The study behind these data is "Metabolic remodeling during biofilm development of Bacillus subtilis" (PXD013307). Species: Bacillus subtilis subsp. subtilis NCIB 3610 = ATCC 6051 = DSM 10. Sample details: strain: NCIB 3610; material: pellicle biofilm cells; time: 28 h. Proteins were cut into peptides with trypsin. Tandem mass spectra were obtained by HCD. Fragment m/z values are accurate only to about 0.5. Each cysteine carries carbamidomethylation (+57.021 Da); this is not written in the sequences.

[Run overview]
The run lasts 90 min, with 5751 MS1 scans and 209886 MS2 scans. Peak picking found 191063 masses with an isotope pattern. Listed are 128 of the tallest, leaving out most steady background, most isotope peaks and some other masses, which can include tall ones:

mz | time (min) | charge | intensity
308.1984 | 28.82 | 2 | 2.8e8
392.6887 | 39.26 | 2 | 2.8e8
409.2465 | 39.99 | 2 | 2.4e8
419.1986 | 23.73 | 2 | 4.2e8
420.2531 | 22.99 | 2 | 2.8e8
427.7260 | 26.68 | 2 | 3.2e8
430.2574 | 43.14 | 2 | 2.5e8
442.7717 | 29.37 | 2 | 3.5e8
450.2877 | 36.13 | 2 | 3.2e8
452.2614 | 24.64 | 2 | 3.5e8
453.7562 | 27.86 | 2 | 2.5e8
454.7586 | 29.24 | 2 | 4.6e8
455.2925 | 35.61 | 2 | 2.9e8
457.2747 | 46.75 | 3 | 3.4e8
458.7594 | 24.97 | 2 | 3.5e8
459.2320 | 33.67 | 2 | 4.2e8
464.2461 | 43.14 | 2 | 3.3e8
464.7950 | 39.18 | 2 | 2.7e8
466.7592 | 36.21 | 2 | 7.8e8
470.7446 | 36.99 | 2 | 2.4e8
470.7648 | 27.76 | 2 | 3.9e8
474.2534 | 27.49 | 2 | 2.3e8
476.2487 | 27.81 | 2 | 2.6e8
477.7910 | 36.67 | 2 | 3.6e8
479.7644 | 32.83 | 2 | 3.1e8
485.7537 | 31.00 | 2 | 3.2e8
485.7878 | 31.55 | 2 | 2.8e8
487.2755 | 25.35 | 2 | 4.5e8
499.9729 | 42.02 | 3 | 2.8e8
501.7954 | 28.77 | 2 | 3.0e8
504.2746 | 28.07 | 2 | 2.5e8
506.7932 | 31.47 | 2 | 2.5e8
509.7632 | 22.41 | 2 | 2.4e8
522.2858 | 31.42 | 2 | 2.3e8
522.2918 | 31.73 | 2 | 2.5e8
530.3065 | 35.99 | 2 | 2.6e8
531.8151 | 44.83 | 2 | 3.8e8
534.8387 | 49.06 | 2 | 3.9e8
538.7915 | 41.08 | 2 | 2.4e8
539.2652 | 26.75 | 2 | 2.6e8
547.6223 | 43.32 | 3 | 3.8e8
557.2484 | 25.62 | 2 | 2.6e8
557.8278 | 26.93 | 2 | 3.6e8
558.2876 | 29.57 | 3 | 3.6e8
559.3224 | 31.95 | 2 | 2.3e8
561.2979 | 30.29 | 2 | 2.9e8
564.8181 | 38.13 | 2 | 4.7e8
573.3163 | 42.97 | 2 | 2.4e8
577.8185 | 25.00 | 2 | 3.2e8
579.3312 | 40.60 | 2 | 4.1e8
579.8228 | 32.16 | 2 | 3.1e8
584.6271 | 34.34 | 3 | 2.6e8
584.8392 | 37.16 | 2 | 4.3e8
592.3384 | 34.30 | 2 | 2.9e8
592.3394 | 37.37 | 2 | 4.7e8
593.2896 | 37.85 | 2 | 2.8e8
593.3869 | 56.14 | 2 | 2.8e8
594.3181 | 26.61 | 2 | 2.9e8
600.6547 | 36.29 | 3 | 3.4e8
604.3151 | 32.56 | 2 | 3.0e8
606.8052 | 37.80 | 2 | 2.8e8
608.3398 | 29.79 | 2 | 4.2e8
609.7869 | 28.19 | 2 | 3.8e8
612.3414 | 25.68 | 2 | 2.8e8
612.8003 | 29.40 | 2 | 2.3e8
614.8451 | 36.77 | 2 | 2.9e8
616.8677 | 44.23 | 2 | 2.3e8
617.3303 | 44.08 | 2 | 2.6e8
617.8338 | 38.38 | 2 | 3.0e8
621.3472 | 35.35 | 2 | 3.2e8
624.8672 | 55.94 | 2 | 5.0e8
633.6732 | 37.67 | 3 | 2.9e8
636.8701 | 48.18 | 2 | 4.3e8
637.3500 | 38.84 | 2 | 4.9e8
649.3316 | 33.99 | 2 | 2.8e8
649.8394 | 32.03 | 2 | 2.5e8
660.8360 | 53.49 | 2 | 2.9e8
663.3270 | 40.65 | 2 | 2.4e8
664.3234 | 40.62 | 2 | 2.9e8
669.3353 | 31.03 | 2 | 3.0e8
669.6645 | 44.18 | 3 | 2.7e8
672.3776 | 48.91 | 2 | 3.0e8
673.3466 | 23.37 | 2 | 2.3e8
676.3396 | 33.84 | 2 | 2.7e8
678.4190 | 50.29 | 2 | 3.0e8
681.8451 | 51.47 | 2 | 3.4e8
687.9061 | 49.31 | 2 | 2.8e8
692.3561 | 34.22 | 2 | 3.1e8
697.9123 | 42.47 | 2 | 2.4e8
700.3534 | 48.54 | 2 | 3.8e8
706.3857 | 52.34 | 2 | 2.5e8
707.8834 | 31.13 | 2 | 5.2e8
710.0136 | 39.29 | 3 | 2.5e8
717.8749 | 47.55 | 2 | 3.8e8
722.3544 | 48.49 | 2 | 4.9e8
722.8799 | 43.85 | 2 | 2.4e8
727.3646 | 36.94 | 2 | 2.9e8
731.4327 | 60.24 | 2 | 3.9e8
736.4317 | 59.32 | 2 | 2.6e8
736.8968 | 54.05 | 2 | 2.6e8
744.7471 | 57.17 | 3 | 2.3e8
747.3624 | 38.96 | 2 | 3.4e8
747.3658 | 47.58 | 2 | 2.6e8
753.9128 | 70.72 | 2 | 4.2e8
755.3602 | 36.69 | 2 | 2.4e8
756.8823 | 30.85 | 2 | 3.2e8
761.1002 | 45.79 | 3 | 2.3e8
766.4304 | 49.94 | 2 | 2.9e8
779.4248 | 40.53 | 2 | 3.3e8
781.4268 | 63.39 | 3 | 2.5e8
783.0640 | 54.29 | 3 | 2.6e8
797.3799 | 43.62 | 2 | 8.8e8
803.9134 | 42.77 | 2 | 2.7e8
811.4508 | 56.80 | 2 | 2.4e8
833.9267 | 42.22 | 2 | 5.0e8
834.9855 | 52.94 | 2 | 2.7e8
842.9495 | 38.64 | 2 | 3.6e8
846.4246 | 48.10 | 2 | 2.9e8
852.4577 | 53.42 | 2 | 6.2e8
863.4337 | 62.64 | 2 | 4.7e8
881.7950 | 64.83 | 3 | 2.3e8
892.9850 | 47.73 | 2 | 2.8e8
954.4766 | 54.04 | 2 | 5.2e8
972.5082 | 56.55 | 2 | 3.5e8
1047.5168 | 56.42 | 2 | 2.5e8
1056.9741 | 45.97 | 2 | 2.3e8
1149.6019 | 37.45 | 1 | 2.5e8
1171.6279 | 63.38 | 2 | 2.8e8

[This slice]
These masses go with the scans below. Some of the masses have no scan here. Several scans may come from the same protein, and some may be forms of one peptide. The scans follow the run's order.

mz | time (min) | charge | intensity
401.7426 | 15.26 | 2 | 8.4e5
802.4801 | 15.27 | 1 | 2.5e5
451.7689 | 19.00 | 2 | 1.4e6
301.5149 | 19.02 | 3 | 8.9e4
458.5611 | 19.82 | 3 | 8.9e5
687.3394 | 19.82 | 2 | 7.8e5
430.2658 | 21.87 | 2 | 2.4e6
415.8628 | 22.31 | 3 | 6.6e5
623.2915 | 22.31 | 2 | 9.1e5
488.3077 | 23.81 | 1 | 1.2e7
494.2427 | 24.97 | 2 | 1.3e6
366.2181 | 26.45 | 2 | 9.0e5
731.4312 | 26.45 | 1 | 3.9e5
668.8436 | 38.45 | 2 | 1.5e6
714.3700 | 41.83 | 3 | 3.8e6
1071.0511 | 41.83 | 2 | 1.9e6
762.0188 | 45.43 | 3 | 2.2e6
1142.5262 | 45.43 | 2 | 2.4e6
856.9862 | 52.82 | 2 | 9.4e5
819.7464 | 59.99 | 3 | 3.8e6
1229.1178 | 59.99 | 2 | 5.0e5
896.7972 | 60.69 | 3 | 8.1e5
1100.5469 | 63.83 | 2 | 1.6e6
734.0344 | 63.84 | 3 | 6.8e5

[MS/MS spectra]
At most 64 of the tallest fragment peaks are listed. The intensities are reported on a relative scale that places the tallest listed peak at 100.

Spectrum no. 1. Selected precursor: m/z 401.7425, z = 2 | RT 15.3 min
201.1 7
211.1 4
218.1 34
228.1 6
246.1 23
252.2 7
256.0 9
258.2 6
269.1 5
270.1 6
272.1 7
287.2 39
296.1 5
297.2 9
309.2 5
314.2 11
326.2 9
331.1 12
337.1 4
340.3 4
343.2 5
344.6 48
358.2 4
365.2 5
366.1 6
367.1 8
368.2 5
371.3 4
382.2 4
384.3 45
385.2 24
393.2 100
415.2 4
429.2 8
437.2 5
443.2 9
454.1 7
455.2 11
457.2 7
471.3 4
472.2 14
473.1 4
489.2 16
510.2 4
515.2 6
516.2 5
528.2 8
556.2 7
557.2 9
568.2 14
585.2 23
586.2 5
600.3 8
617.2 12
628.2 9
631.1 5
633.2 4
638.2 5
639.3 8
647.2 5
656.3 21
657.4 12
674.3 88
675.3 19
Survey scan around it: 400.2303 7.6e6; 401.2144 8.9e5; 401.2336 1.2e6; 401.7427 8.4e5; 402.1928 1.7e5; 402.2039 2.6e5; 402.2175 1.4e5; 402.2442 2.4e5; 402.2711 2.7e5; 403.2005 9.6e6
Possible sequences:
1. KGQSALAK [99%]
Protein: ABC transporter glutamine-binding protein GlnH (glnH, O34563)
Interpreted peaks: 218.1 y2; 331.1 y3; 489.2 y5; 617.2 y6; 674.3 y7; 472.2 b5; 585.2 b6; 656.3 b7; 471.3 y5-H2O; 600.3 y6-NH3; 296.1 b3-H2O; 454.1 b5-H2O; 455.2 b5-NH3; 568.2 b6-NH3; 638.2 b7-H2O; 639.3 b7-NH3; 557.2 a6; 473.1 b5 13C; 586.2 b6 13C; 675.3 y7 13C

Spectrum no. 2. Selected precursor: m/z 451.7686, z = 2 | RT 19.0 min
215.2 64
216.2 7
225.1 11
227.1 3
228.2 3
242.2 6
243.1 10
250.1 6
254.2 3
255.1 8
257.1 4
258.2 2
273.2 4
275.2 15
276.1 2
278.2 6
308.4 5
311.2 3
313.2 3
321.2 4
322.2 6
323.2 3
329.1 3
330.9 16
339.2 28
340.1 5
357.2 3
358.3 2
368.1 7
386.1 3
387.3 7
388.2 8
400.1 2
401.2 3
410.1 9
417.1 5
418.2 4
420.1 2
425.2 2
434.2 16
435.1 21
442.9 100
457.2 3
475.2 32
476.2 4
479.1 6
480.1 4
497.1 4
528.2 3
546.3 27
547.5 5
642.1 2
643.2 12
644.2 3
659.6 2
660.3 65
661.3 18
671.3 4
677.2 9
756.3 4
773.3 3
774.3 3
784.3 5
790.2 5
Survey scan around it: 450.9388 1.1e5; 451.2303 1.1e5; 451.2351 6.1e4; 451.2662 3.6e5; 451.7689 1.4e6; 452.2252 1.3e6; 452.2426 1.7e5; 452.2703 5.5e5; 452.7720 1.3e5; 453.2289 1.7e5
Possible sequences:
1. EINASLKK [99%]
Protein: ABC transporter glutamine-binding protein GlnH (glnH, O34563)
Interpreted peaks: 275.2 y2; 388.2 y3; 475.2 y4; 546.3 y5; 660.3 y6; 330.9 y6^2+; 773.3 y7; 243.1 b2; 357.2 b3; 756.3 b7; 643.2 y6-NH3; 225.1 b2-H2O; 339.2 b3-H2O; 410.1 b4-H2O; 497.1 b5-H2O; 215.2 a2; 329.1 a3; 442.9 precursor-H2O^2+; 476.2 y4 13C; 547.5 y5 13C; 644.2 y6-NH3 13C; 661.3 y6 13C

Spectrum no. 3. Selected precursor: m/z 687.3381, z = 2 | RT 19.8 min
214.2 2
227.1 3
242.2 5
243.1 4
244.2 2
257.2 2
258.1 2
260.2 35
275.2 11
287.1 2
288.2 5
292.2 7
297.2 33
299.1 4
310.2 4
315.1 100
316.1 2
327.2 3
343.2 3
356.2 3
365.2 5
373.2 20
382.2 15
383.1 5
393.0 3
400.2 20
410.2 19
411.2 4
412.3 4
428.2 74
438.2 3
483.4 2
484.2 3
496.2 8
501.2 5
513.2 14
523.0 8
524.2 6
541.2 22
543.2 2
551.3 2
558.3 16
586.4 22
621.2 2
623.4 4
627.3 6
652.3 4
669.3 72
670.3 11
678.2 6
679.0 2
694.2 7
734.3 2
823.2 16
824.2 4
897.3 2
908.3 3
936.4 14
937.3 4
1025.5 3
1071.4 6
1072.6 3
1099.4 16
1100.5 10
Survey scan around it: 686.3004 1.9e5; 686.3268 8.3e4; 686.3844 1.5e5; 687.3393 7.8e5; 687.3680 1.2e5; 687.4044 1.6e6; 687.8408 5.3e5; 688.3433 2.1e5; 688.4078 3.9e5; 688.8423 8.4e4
Possible sequences:
1. SDGRYDEIYKK [99%]
Protein: ABC transporter glutamine-binding protein GlnH (glnH, O34563)
Interpreted peaks: 275.2 y2; 438.2 y3; 558.3 y8^2+; 586.4 y9^2+; 260.2 b3; 694.2 b6; 823.2 b7; 936.4 b8; 1099.4 b9; 257.2 y2-H2O; 242.2 b3-H2O; 1071.4 a9; 824.2 b7 13C; 937.3 b8 13C; 1100.5 b9 13C

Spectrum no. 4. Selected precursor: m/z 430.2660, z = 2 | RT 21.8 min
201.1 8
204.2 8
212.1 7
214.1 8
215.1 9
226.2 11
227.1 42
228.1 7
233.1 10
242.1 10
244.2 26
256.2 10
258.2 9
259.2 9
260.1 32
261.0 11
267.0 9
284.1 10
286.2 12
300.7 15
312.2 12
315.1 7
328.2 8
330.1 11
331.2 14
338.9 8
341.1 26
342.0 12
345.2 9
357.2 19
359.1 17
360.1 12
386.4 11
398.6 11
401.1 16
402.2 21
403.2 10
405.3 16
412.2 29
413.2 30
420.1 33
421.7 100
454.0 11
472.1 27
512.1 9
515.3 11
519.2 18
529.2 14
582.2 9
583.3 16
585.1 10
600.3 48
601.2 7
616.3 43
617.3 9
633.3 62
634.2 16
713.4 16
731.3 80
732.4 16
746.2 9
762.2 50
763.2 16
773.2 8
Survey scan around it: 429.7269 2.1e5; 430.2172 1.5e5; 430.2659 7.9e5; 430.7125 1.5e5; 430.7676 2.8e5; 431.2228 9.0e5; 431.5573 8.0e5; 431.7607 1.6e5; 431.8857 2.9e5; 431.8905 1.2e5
Possible sequences:
1. KDTLAAIK [99%]
Protein: ABC transporter glutamine-binding protein GlnH (glnH, O34563)
Interpreted peaks: 260.1 y2; 331.2 y3; 402.2 y4; 515.3 y5; 258.2 y5^2+; 616.3 y6; 731.3 y7; 244.2 b2; 345.2 b3; 529.2 b5; 600.3 b6; 713.4 b7; 242.1 y2-H2O; 226.2 b2-H2O; 227.1 b2-NH3; 328.2 b3-NH3; 582.2 b6-H2O; 583.3 b6-NH3; 421.7 precursor-H2O^2+; 601.2 b6 13C; 617.3 y6 13C; 732.4 y7 13C

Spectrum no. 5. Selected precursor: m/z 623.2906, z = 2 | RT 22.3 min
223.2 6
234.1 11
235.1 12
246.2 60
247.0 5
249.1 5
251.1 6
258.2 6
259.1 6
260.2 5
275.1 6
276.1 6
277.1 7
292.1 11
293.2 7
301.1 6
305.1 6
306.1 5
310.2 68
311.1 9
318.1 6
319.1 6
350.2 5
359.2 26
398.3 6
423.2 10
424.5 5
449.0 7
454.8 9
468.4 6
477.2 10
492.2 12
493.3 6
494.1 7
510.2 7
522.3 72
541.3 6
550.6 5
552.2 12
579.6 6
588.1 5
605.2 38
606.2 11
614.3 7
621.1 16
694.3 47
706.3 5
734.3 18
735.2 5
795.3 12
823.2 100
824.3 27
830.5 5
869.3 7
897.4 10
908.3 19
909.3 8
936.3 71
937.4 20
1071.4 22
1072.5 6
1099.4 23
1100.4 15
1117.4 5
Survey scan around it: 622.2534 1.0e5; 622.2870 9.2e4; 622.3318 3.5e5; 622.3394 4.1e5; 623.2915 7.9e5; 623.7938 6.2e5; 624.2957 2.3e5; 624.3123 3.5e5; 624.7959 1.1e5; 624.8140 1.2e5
Compared with scan 3, the neutral mass is about 128.10 Da lighter. Recurring here: scan 3's b6, b7, b8 and b9. Moved by the same mass, divided by the ion's charge: that scan's y3 to 310.2 (y2 here), y9^2+ to 522.3 (y8^2+ here).
Possible sequences:
1. SDGRYDEIYK [99%]
Protein: ABC transporter glutamine-binding protein GlnH (glnH, O34563)
Interpreted peaks: 310.2 y2; 423.2 y3; 552.2 y4; 830.5 y6; 522.3 y8^2+; 694.3 b6; 823.2 b7; 936.3 b8; 1099.4 b9; 292.1 y2-H2O; 398.3 b4-H2O; 795.3 a7; 908.3 a8; 1071.4 a9; 614.3 precursor-H2O^2+; 824.3 b7 13C; 937.4 b8 13C; 1100.4 b9 13C

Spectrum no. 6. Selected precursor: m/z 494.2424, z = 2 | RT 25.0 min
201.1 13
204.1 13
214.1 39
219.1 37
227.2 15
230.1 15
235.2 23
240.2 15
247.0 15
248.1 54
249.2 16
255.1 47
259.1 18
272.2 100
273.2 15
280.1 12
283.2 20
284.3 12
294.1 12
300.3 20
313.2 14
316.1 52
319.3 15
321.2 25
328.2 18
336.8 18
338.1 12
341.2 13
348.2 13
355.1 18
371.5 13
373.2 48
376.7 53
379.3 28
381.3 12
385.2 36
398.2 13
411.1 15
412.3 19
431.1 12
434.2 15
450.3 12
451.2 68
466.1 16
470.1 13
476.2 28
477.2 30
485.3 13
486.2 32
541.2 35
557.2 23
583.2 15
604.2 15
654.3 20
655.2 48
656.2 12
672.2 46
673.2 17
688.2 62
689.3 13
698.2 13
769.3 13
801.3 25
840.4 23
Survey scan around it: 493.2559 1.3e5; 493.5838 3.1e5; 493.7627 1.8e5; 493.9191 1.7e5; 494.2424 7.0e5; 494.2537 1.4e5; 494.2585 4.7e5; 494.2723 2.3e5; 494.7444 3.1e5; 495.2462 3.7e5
Possible sequences:
1. WIKEDPAE [99%]
Protein: ABC transporter glutamine-binding protein GlnH (glnH, O34563)
Interpreted peaks: 219.1 y2; 316.1 y3; 431.1 y4; 688.2 y6; 801.3 y7; 300.3 b2; 557.2 b4; 672.2 b5; 769.3 b6; 385.2 b6^2+; 840.4 b7; 411.1 b3-NH3; 654.3 b5-H2O; 272.2 a2; 485.3 precursor-H2O^2+; 673.2 b5 13C; 689.3 y6 13C

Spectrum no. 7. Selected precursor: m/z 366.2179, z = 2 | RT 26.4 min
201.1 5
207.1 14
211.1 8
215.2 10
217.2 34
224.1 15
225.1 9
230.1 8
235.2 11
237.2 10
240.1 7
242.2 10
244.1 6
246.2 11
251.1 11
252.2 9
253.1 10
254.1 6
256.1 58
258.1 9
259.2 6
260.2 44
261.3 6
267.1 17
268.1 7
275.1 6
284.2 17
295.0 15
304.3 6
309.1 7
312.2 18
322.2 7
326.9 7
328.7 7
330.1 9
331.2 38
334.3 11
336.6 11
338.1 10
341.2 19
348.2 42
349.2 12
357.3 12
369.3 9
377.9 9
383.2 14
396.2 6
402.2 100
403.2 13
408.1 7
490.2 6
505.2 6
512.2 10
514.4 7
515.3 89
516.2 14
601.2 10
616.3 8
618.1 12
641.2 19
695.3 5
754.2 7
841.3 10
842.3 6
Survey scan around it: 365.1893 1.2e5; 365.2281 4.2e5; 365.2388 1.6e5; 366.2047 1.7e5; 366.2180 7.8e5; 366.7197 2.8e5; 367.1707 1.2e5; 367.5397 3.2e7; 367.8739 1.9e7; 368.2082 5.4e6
Compared with scan 4, the neutral mass is about 128.10 Da lighter. Shared peaks include scan 4's y2, y3, y4, y5 and y6. Shifted by that mass: scan 4's b3 to 217.2 (b2 here).
Possible sequences:
1. DTLAAIK [98%]
Protein: ABC transporter glutamine-binding protein GlnH (glnH, O34563)
Interpreted peaks: 260.2 y2; 331.2 y3; 402.2 y4; 515.3 y5; 616.3 y6; 217.2 b2; 330.1 b3; 242.2 y2-H2O; 312.2 b3-H2O; 383.2 b4-H2O; 357.3 precursor-H2O^2+; 403.2 y4 13C; 516.2 y5 13C

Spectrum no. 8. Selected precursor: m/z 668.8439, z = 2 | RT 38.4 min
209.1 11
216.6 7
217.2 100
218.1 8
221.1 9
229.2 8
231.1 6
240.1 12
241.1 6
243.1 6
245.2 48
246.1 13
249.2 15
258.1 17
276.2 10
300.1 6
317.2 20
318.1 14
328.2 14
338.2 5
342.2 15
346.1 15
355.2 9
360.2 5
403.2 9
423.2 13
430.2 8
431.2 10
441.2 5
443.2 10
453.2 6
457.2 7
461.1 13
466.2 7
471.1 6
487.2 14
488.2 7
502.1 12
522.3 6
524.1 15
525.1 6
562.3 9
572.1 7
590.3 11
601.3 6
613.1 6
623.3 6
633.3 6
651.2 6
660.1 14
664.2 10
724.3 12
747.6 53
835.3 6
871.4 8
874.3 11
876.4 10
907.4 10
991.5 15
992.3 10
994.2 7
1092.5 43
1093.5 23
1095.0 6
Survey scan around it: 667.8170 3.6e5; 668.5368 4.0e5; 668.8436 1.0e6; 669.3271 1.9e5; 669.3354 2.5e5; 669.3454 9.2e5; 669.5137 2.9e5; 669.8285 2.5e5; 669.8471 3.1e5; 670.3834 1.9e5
Possible sequences:
1. PFTDEPYGIAVK [99%]
Protein: ABC transporter glutamine-binding protein GlnH (glnH, O34563)
Interpreted peaks: 317.2 y3; 430.2 y4; 487.2 y5; 747.6 y7; 876.4 y8; 991.5 y9; 1092.5 y10; 245.2 b2; 346.1 b3; 461.1 b4; 590.3 b5; 907.4 b8; 229.2 y2-NH3; 300.1 y3-NH3; 633.3 y6-NH3; 328.2 b3-H2O; 443.2 b4-H2O; 572.1 b5-H2O; 217.2 a2; 562.3 a5; 660.1 precursor-H2O^2+; 992.3 y9 13C; 1093.5 y10 13C

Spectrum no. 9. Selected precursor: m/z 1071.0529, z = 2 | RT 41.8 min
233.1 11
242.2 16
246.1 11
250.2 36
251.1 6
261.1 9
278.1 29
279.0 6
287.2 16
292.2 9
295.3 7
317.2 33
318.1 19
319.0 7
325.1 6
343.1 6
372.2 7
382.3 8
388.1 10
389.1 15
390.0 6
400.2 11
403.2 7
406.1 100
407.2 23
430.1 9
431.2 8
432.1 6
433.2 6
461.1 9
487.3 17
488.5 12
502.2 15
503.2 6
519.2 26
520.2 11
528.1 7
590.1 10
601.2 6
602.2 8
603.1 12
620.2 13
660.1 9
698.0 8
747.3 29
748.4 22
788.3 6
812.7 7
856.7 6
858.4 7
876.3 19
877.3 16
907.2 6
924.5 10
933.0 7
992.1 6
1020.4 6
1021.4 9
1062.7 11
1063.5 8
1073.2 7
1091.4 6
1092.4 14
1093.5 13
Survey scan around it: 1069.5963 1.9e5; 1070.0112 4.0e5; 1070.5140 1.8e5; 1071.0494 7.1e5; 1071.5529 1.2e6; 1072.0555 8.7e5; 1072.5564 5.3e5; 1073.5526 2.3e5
Compared with scan 8, this peptide measures about 804.42 Da heavier. Recurring here: that scan's y3, y4, y5, y7, y8 and y10.
Possible sequences:
1. NYQLTGKPFTDEPYGIAVK [99%]
Protein: ABC transporter glutamine-binding protein GlnH (glnH, O34563)
Interpreted peaks: 246.1 y2; 317.2 y3; 430.1 y4; 487.3 y5; 747.3 y7; 876.3 y8; 1092.4 y10; 278.1 b2; 406.1 b3; 519.2 b4; 858.4 y8-H2O; 261.1 b2-NH3; 388.1 b3-H2O; 389.1 b3-NH3; 502.2 b4-NH3; 602.2 b5-H2O; 788.3 b7-NH3; 250.2 a2; 620.2 b5 or y11^2+; 407.2 b3 13C; 503.2 b4-NH3 13C; 520.2 b4 13C

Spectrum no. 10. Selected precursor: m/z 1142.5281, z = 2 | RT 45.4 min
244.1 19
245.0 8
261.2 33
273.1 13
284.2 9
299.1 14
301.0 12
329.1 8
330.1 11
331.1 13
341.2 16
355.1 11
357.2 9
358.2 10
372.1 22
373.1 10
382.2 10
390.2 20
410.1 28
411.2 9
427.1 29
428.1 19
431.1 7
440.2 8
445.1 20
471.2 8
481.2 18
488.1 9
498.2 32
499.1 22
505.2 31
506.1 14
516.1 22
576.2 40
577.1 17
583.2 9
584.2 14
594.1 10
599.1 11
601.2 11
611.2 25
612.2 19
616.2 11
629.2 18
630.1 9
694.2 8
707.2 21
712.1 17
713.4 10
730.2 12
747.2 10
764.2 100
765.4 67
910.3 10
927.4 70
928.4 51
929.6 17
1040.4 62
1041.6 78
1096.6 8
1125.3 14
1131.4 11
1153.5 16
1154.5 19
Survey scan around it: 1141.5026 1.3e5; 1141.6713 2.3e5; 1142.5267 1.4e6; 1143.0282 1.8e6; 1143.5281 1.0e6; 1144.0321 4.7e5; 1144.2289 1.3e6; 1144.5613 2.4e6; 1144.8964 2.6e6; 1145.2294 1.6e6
Possible sequences:
1. SGQGDALTTDNAILYGMADENK [99%]
Protein: ABC transporter glutamine-binding protein GlnH (glnH, O34563)
Interpreted peaks: 261.2 y2; 390.2 y3; 505.2 y4; 576.2 y5; 707.2 y6; 764.2 y7; 927.4 y8; 1040.4 y9; 1153.5 y10; 273.1 b3; 330.1 b4; 445.1 b5; 516.1 b6; 629.2 b7; 730.2 b8; 1131.4 b12; 372.1 y3-H2O; 747.2 y7-NH3; 910.3 y8-NH3; 427.1 b5-H2O; 498.2 b6-H2O; 611.2 b7-H2O; 601.2 a7; 488.1 a6 or y4-NH3; 506.1 y4 13C; 577.1 y5 13C; 630.1 b7 13C; 928.4 y8 13C

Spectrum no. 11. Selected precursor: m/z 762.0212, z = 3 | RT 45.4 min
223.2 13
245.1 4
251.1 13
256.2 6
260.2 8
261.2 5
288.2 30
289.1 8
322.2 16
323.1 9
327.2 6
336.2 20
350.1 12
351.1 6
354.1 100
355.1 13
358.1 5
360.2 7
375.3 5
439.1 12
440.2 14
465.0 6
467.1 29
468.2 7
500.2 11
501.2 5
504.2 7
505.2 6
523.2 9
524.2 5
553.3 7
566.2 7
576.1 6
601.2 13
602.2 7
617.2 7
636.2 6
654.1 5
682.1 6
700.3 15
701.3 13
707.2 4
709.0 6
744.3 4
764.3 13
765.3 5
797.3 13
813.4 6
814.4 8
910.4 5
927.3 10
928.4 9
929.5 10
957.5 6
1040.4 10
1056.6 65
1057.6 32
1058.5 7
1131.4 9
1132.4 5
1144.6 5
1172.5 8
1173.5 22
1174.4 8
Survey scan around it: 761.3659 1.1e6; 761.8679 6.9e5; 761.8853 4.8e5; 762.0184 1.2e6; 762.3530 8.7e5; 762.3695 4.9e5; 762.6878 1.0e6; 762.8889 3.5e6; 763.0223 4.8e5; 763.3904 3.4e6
Same neutral mass as scan 10, in a different charge state and at about the same time. Recurring here: that scan's b12, y5, y6, y7, y8 and y9.
Possible sequences:
1. SGQGDALTTDNAILYGMADENK [90%]
Protein: ABC transporter glutamine-binding protein GlnH (glnH, O34563)
Interpreted peaks: 576.1 y5; 707.2 y6; 354.1 y6^2+; 764.3 y7; 927.3 y8; 1040.4 y9; 223.2 b5^2+; 1131.4 b12; 566.2 b12^2+; 813.4 b9-H2O; 814.4 b9-NH3; 929.5 b10-NH3; 245.1 a3; 601.2 a7; 765.3 y7 13C; 1132.4 b12 13C

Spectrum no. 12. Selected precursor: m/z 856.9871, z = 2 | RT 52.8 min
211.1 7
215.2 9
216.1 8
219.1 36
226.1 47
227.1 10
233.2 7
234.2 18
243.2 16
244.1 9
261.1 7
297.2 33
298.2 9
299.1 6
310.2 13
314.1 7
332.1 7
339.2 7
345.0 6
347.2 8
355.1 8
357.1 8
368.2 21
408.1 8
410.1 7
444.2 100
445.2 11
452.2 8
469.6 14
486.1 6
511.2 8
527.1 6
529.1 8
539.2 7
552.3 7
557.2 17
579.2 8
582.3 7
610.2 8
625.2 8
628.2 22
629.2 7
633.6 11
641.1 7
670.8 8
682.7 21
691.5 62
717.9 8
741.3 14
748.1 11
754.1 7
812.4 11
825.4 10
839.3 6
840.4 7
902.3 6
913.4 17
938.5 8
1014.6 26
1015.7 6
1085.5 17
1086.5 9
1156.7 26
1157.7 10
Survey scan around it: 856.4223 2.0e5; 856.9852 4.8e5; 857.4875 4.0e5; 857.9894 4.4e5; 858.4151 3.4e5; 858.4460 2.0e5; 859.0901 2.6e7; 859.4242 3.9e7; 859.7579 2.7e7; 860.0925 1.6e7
Possible sequences:
1. SMLPQAATTAIALPLSK [99%]
Protein: Antiholin-like protein LrgB (lrgB, P94516)
Interpreted peaks: 234.2 y2; 347.2 y3; 444.2 y4; 741.3 y7; 812.4 y8; 913.4 y9; 1014.6 y10; 1156.7 y12; 691.5 y14^2+; 748.1 y15^2+; 219.1 b2; 332.1 b3; 314.1 b3-H2O; 539.2 b5-H2O; 610.2 b6-H2O; 529.1 a5; 557.2 b5 or y5; 628.2 b6 or y6; 1085.5 b11 or y11; 445.2 y4 13C; 1015.7 y10 13C; 1157.7 y12 13C

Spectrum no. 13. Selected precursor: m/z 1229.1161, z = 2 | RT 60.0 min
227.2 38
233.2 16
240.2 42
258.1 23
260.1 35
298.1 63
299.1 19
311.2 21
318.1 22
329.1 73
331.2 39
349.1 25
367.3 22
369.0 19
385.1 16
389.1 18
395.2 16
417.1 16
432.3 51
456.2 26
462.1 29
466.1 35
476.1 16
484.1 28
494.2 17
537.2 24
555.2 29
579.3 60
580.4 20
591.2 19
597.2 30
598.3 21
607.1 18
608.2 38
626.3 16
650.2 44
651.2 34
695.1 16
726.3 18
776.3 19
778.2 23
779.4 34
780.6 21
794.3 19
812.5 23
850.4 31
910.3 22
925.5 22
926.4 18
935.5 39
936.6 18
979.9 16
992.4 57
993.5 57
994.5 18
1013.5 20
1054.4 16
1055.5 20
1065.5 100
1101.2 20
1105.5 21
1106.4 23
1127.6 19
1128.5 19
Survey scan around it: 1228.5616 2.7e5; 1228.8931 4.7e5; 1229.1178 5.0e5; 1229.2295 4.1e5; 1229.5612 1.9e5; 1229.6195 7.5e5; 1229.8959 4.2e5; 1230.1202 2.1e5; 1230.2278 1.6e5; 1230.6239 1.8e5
Possible sequences:
1. EKAPEASVLEFENYAEAFTALK [99%]
Protein: ABC transporter glutamine-binding protein GlnH (glnH, O34563)
Interpreted peaks: 260.1 y2; 331.2 y3; 432.3 y4; 579.3 y5; 650.2 y6; 779.4 y7; 850.4 y8; 1013.5 y9; 1127.6 y10; 1065.5 y19^2+; 258.1 b2; 329.1 b3; 555.2 b5; 626.3 b6; 812.5 b8; 925.5 b9; 1054.4 b10; 240.2 b2-H2O; 311.2 b3-H2O; 537.2 b5-H2O; 608.2 b6-H2O; 794.3 b8-H2O; 580.4 y5 13C

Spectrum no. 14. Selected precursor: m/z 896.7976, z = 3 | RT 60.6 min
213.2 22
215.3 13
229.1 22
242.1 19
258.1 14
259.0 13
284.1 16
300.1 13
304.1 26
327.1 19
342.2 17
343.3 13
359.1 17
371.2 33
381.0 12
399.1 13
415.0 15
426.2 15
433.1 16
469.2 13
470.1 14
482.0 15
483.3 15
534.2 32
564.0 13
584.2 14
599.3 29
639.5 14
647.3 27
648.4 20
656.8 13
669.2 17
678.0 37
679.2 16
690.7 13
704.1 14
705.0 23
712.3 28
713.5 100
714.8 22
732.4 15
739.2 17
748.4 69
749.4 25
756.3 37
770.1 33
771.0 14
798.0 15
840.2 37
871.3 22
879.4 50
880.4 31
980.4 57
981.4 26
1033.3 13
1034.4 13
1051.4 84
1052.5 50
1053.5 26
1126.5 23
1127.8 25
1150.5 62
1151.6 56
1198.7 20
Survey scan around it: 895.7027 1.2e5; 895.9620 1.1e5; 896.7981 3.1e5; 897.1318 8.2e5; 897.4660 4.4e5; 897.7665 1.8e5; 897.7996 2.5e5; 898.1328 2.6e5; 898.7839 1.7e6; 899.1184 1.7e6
Possible sequences:
1. TRIPMLQNGDIDAIVATMTITEER [99%]
Protein: ABC transporter glutamine-binding protein GlnH (glnH, O34563)
Interpreted peaks: 304.1 y2; 433.1 y3; 534.2 y4; 647.3 y5; 748.4 y6; 879.4 y7; 980.4 y8; 1051.4 y9; 1150.5 y10; 258.1 b2; 371.2 b3; 599.3 b5; 300.1 b5^2+; 712.3 b6; 1126.5 b10; 564.0 b10^2+; 678.0 b12^2+; 713.5 b13^2+; 770.1 b14^2+; 1034.4 y9-NH3; 749.4 y6 13C; 880.4 y7 13C; 981.4 y8 13C; 1052.5 y9 13C; 1151.6 y10 13C

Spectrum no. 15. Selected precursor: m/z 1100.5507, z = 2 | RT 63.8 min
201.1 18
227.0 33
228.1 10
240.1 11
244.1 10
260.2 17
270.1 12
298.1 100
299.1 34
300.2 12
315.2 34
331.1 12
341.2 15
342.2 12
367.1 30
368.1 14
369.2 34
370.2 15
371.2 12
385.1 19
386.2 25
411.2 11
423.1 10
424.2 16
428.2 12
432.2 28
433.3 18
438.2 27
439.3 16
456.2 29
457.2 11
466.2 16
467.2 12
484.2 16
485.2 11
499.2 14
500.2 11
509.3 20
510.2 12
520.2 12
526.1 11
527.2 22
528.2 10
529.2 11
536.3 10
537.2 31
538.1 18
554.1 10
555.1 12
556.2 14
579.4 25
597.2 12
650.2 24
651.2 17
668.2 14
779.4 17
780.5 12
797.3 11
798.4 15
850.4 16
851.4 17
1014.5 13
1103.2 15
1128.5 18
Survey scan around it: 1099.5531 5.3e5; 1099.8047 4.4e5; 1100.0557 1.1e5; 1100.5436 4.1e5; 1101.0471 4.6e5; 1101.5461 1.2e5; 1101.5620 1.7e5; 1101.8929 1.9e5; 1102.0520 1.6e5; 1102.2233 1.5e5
Compared with scan 13, the neutral mass is about 257.13 Da lighter. The peaks in common include scan 13's y2, y3, y4, y5 and y8. Shifted by that mass: scan 13's b5 to 298.1 (b3 here), b6 to 369.2 (b4 here), b10 to 797.3 (b8 here).
Possible sequences:
1. APEASVLEFENYAEAFTALK [99%]
Protein: ABC transporter glutamine-binding protein GlnH (glnH, O34563)
Interpreted peaks: 260.2 y2; 331.1 y3; 432.2 y4; 579.4 y5; 850.4 y8; 298.1 b3; 369.2 b4; 456.2 b5; 797.3 b8; 438.2 b5-H2O; 537.2 b6-H2O; 270.1 a3; 341.2 a4; 428.2 a5; 527.2 a6; 779.4 y7 or b8-H2O; 457.2 b5 13C

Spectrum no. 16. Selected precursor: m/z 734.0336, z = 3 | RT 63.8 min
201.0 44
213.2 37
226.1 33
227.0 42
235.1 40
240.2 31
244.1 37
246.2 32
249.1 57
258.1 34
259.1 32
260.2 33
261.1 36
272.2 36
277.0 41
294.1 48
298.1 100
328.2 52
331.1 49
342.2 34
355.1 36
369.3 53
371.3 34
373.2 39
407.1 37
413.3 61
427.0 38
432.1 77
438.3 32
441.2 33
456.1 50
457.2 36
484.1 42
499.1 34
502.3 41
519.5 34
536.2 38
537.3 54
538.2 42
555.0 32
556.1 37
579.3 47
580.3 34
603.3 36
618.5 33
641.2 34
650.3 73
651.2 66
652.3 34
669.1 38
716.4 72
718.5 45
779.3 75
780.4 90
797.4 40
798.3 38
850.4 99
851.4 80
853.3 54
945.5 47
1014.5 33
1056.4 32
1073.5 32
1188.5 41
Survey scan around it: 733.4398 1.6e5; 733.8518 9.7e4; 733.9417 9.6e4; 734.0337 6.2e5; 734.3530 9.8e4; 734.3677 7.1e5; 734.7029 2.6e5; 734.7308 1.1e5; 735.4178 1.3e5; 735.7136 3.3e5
The same neutral mass as scan 15, at another charge and at about the same time. The peaks in common include that scan's b3, b5, b8, y2, y3, y4, y5 and y8.
Possible sequences:
1. APEASVLEFENYAEAFTALK [99%]
Protein: ABC transporter glutamine-binding protein GlnH (glnH, O34563)
Interpreted peaks: 260.2 y2; 331.1 y3; 432.1 y4; 579.3 y5; 650.3 y6; 779.3 y7; 850.4 y8; 298.1 b3; 456.1 b5; 797.4 b8; 1073.5 b10; 537.3 b10^2+

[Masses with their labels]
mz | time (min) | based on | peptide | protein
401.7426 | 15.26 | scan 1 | KGQSALAK | glnH
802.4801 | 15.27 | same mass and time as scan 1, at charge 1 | KGQSALAK | glnH
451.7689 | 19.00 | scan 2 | EINASLKK | glnH
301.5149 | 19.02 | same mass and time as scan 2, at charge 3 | EINASLKK | glnH
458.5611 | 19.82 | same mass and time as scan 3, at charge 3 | SDGRYDEIYKK | glnH
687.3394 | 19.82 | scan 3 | SDGRYDEIYKK | glnH
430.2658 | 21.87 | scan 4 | KDTLAAIK | glnH
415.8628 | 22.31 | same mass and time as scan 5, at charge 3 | SDGRYDEIYK | glnH
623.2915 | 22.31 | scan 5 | SDGRYDEIYK | glnH
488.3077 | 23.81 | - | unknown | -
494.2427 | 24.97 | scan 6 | WIKEDPAE | glnH
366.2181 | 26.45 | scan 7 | DTLAAIK | glnH
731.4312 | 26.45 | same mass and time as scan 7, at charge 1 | DTLAAIK | glnH
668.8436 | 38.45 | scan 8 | PFTDEPYGIAVK | glnH
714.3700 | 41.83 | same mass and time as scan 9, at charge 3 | NYQLTGKPFTDEPYGIAVK | glnH
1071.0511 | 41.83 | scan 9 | NYQLTGKPFTDEPYGIAVK | glnH
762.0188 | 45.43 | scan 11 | SGQGDALTTDNAILYGMADENK | glnH
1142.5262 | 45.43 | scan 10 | SGQGDALTTDNAILYGMADENK | glnH
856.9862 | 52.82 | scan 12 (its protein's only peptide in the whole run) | SMLPQAATTAIALPLSK | lrgB (rests on one peptide)
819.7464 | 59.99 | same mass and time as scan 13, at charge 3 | EKAPEASVLEFENYAEAFTALK | glnH
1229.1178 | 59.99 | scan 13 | EKAPEASVLEFENYAEAFTALK | glnH
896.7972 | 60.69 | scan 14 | TRIPMLQNGDIDAIVATMTITEER | glnH
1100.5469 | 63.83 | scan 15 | APEASVLEFENYAEAFTALK | glnH
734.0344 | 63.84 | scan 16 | APEASVLEFENYAEAFTALK | glnH

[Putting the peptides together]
- Scans 1, 2, 3, 4, 5, 6, 7, 8, 9, 10, 11, 13, 14, 15 and 16: 13 peptides of ABC transporter glutamine-binding protein GlnH (glnH, O34563). These scans cover residues 36-43, 100-123, 174-252 and 255-273 of its 273 residues.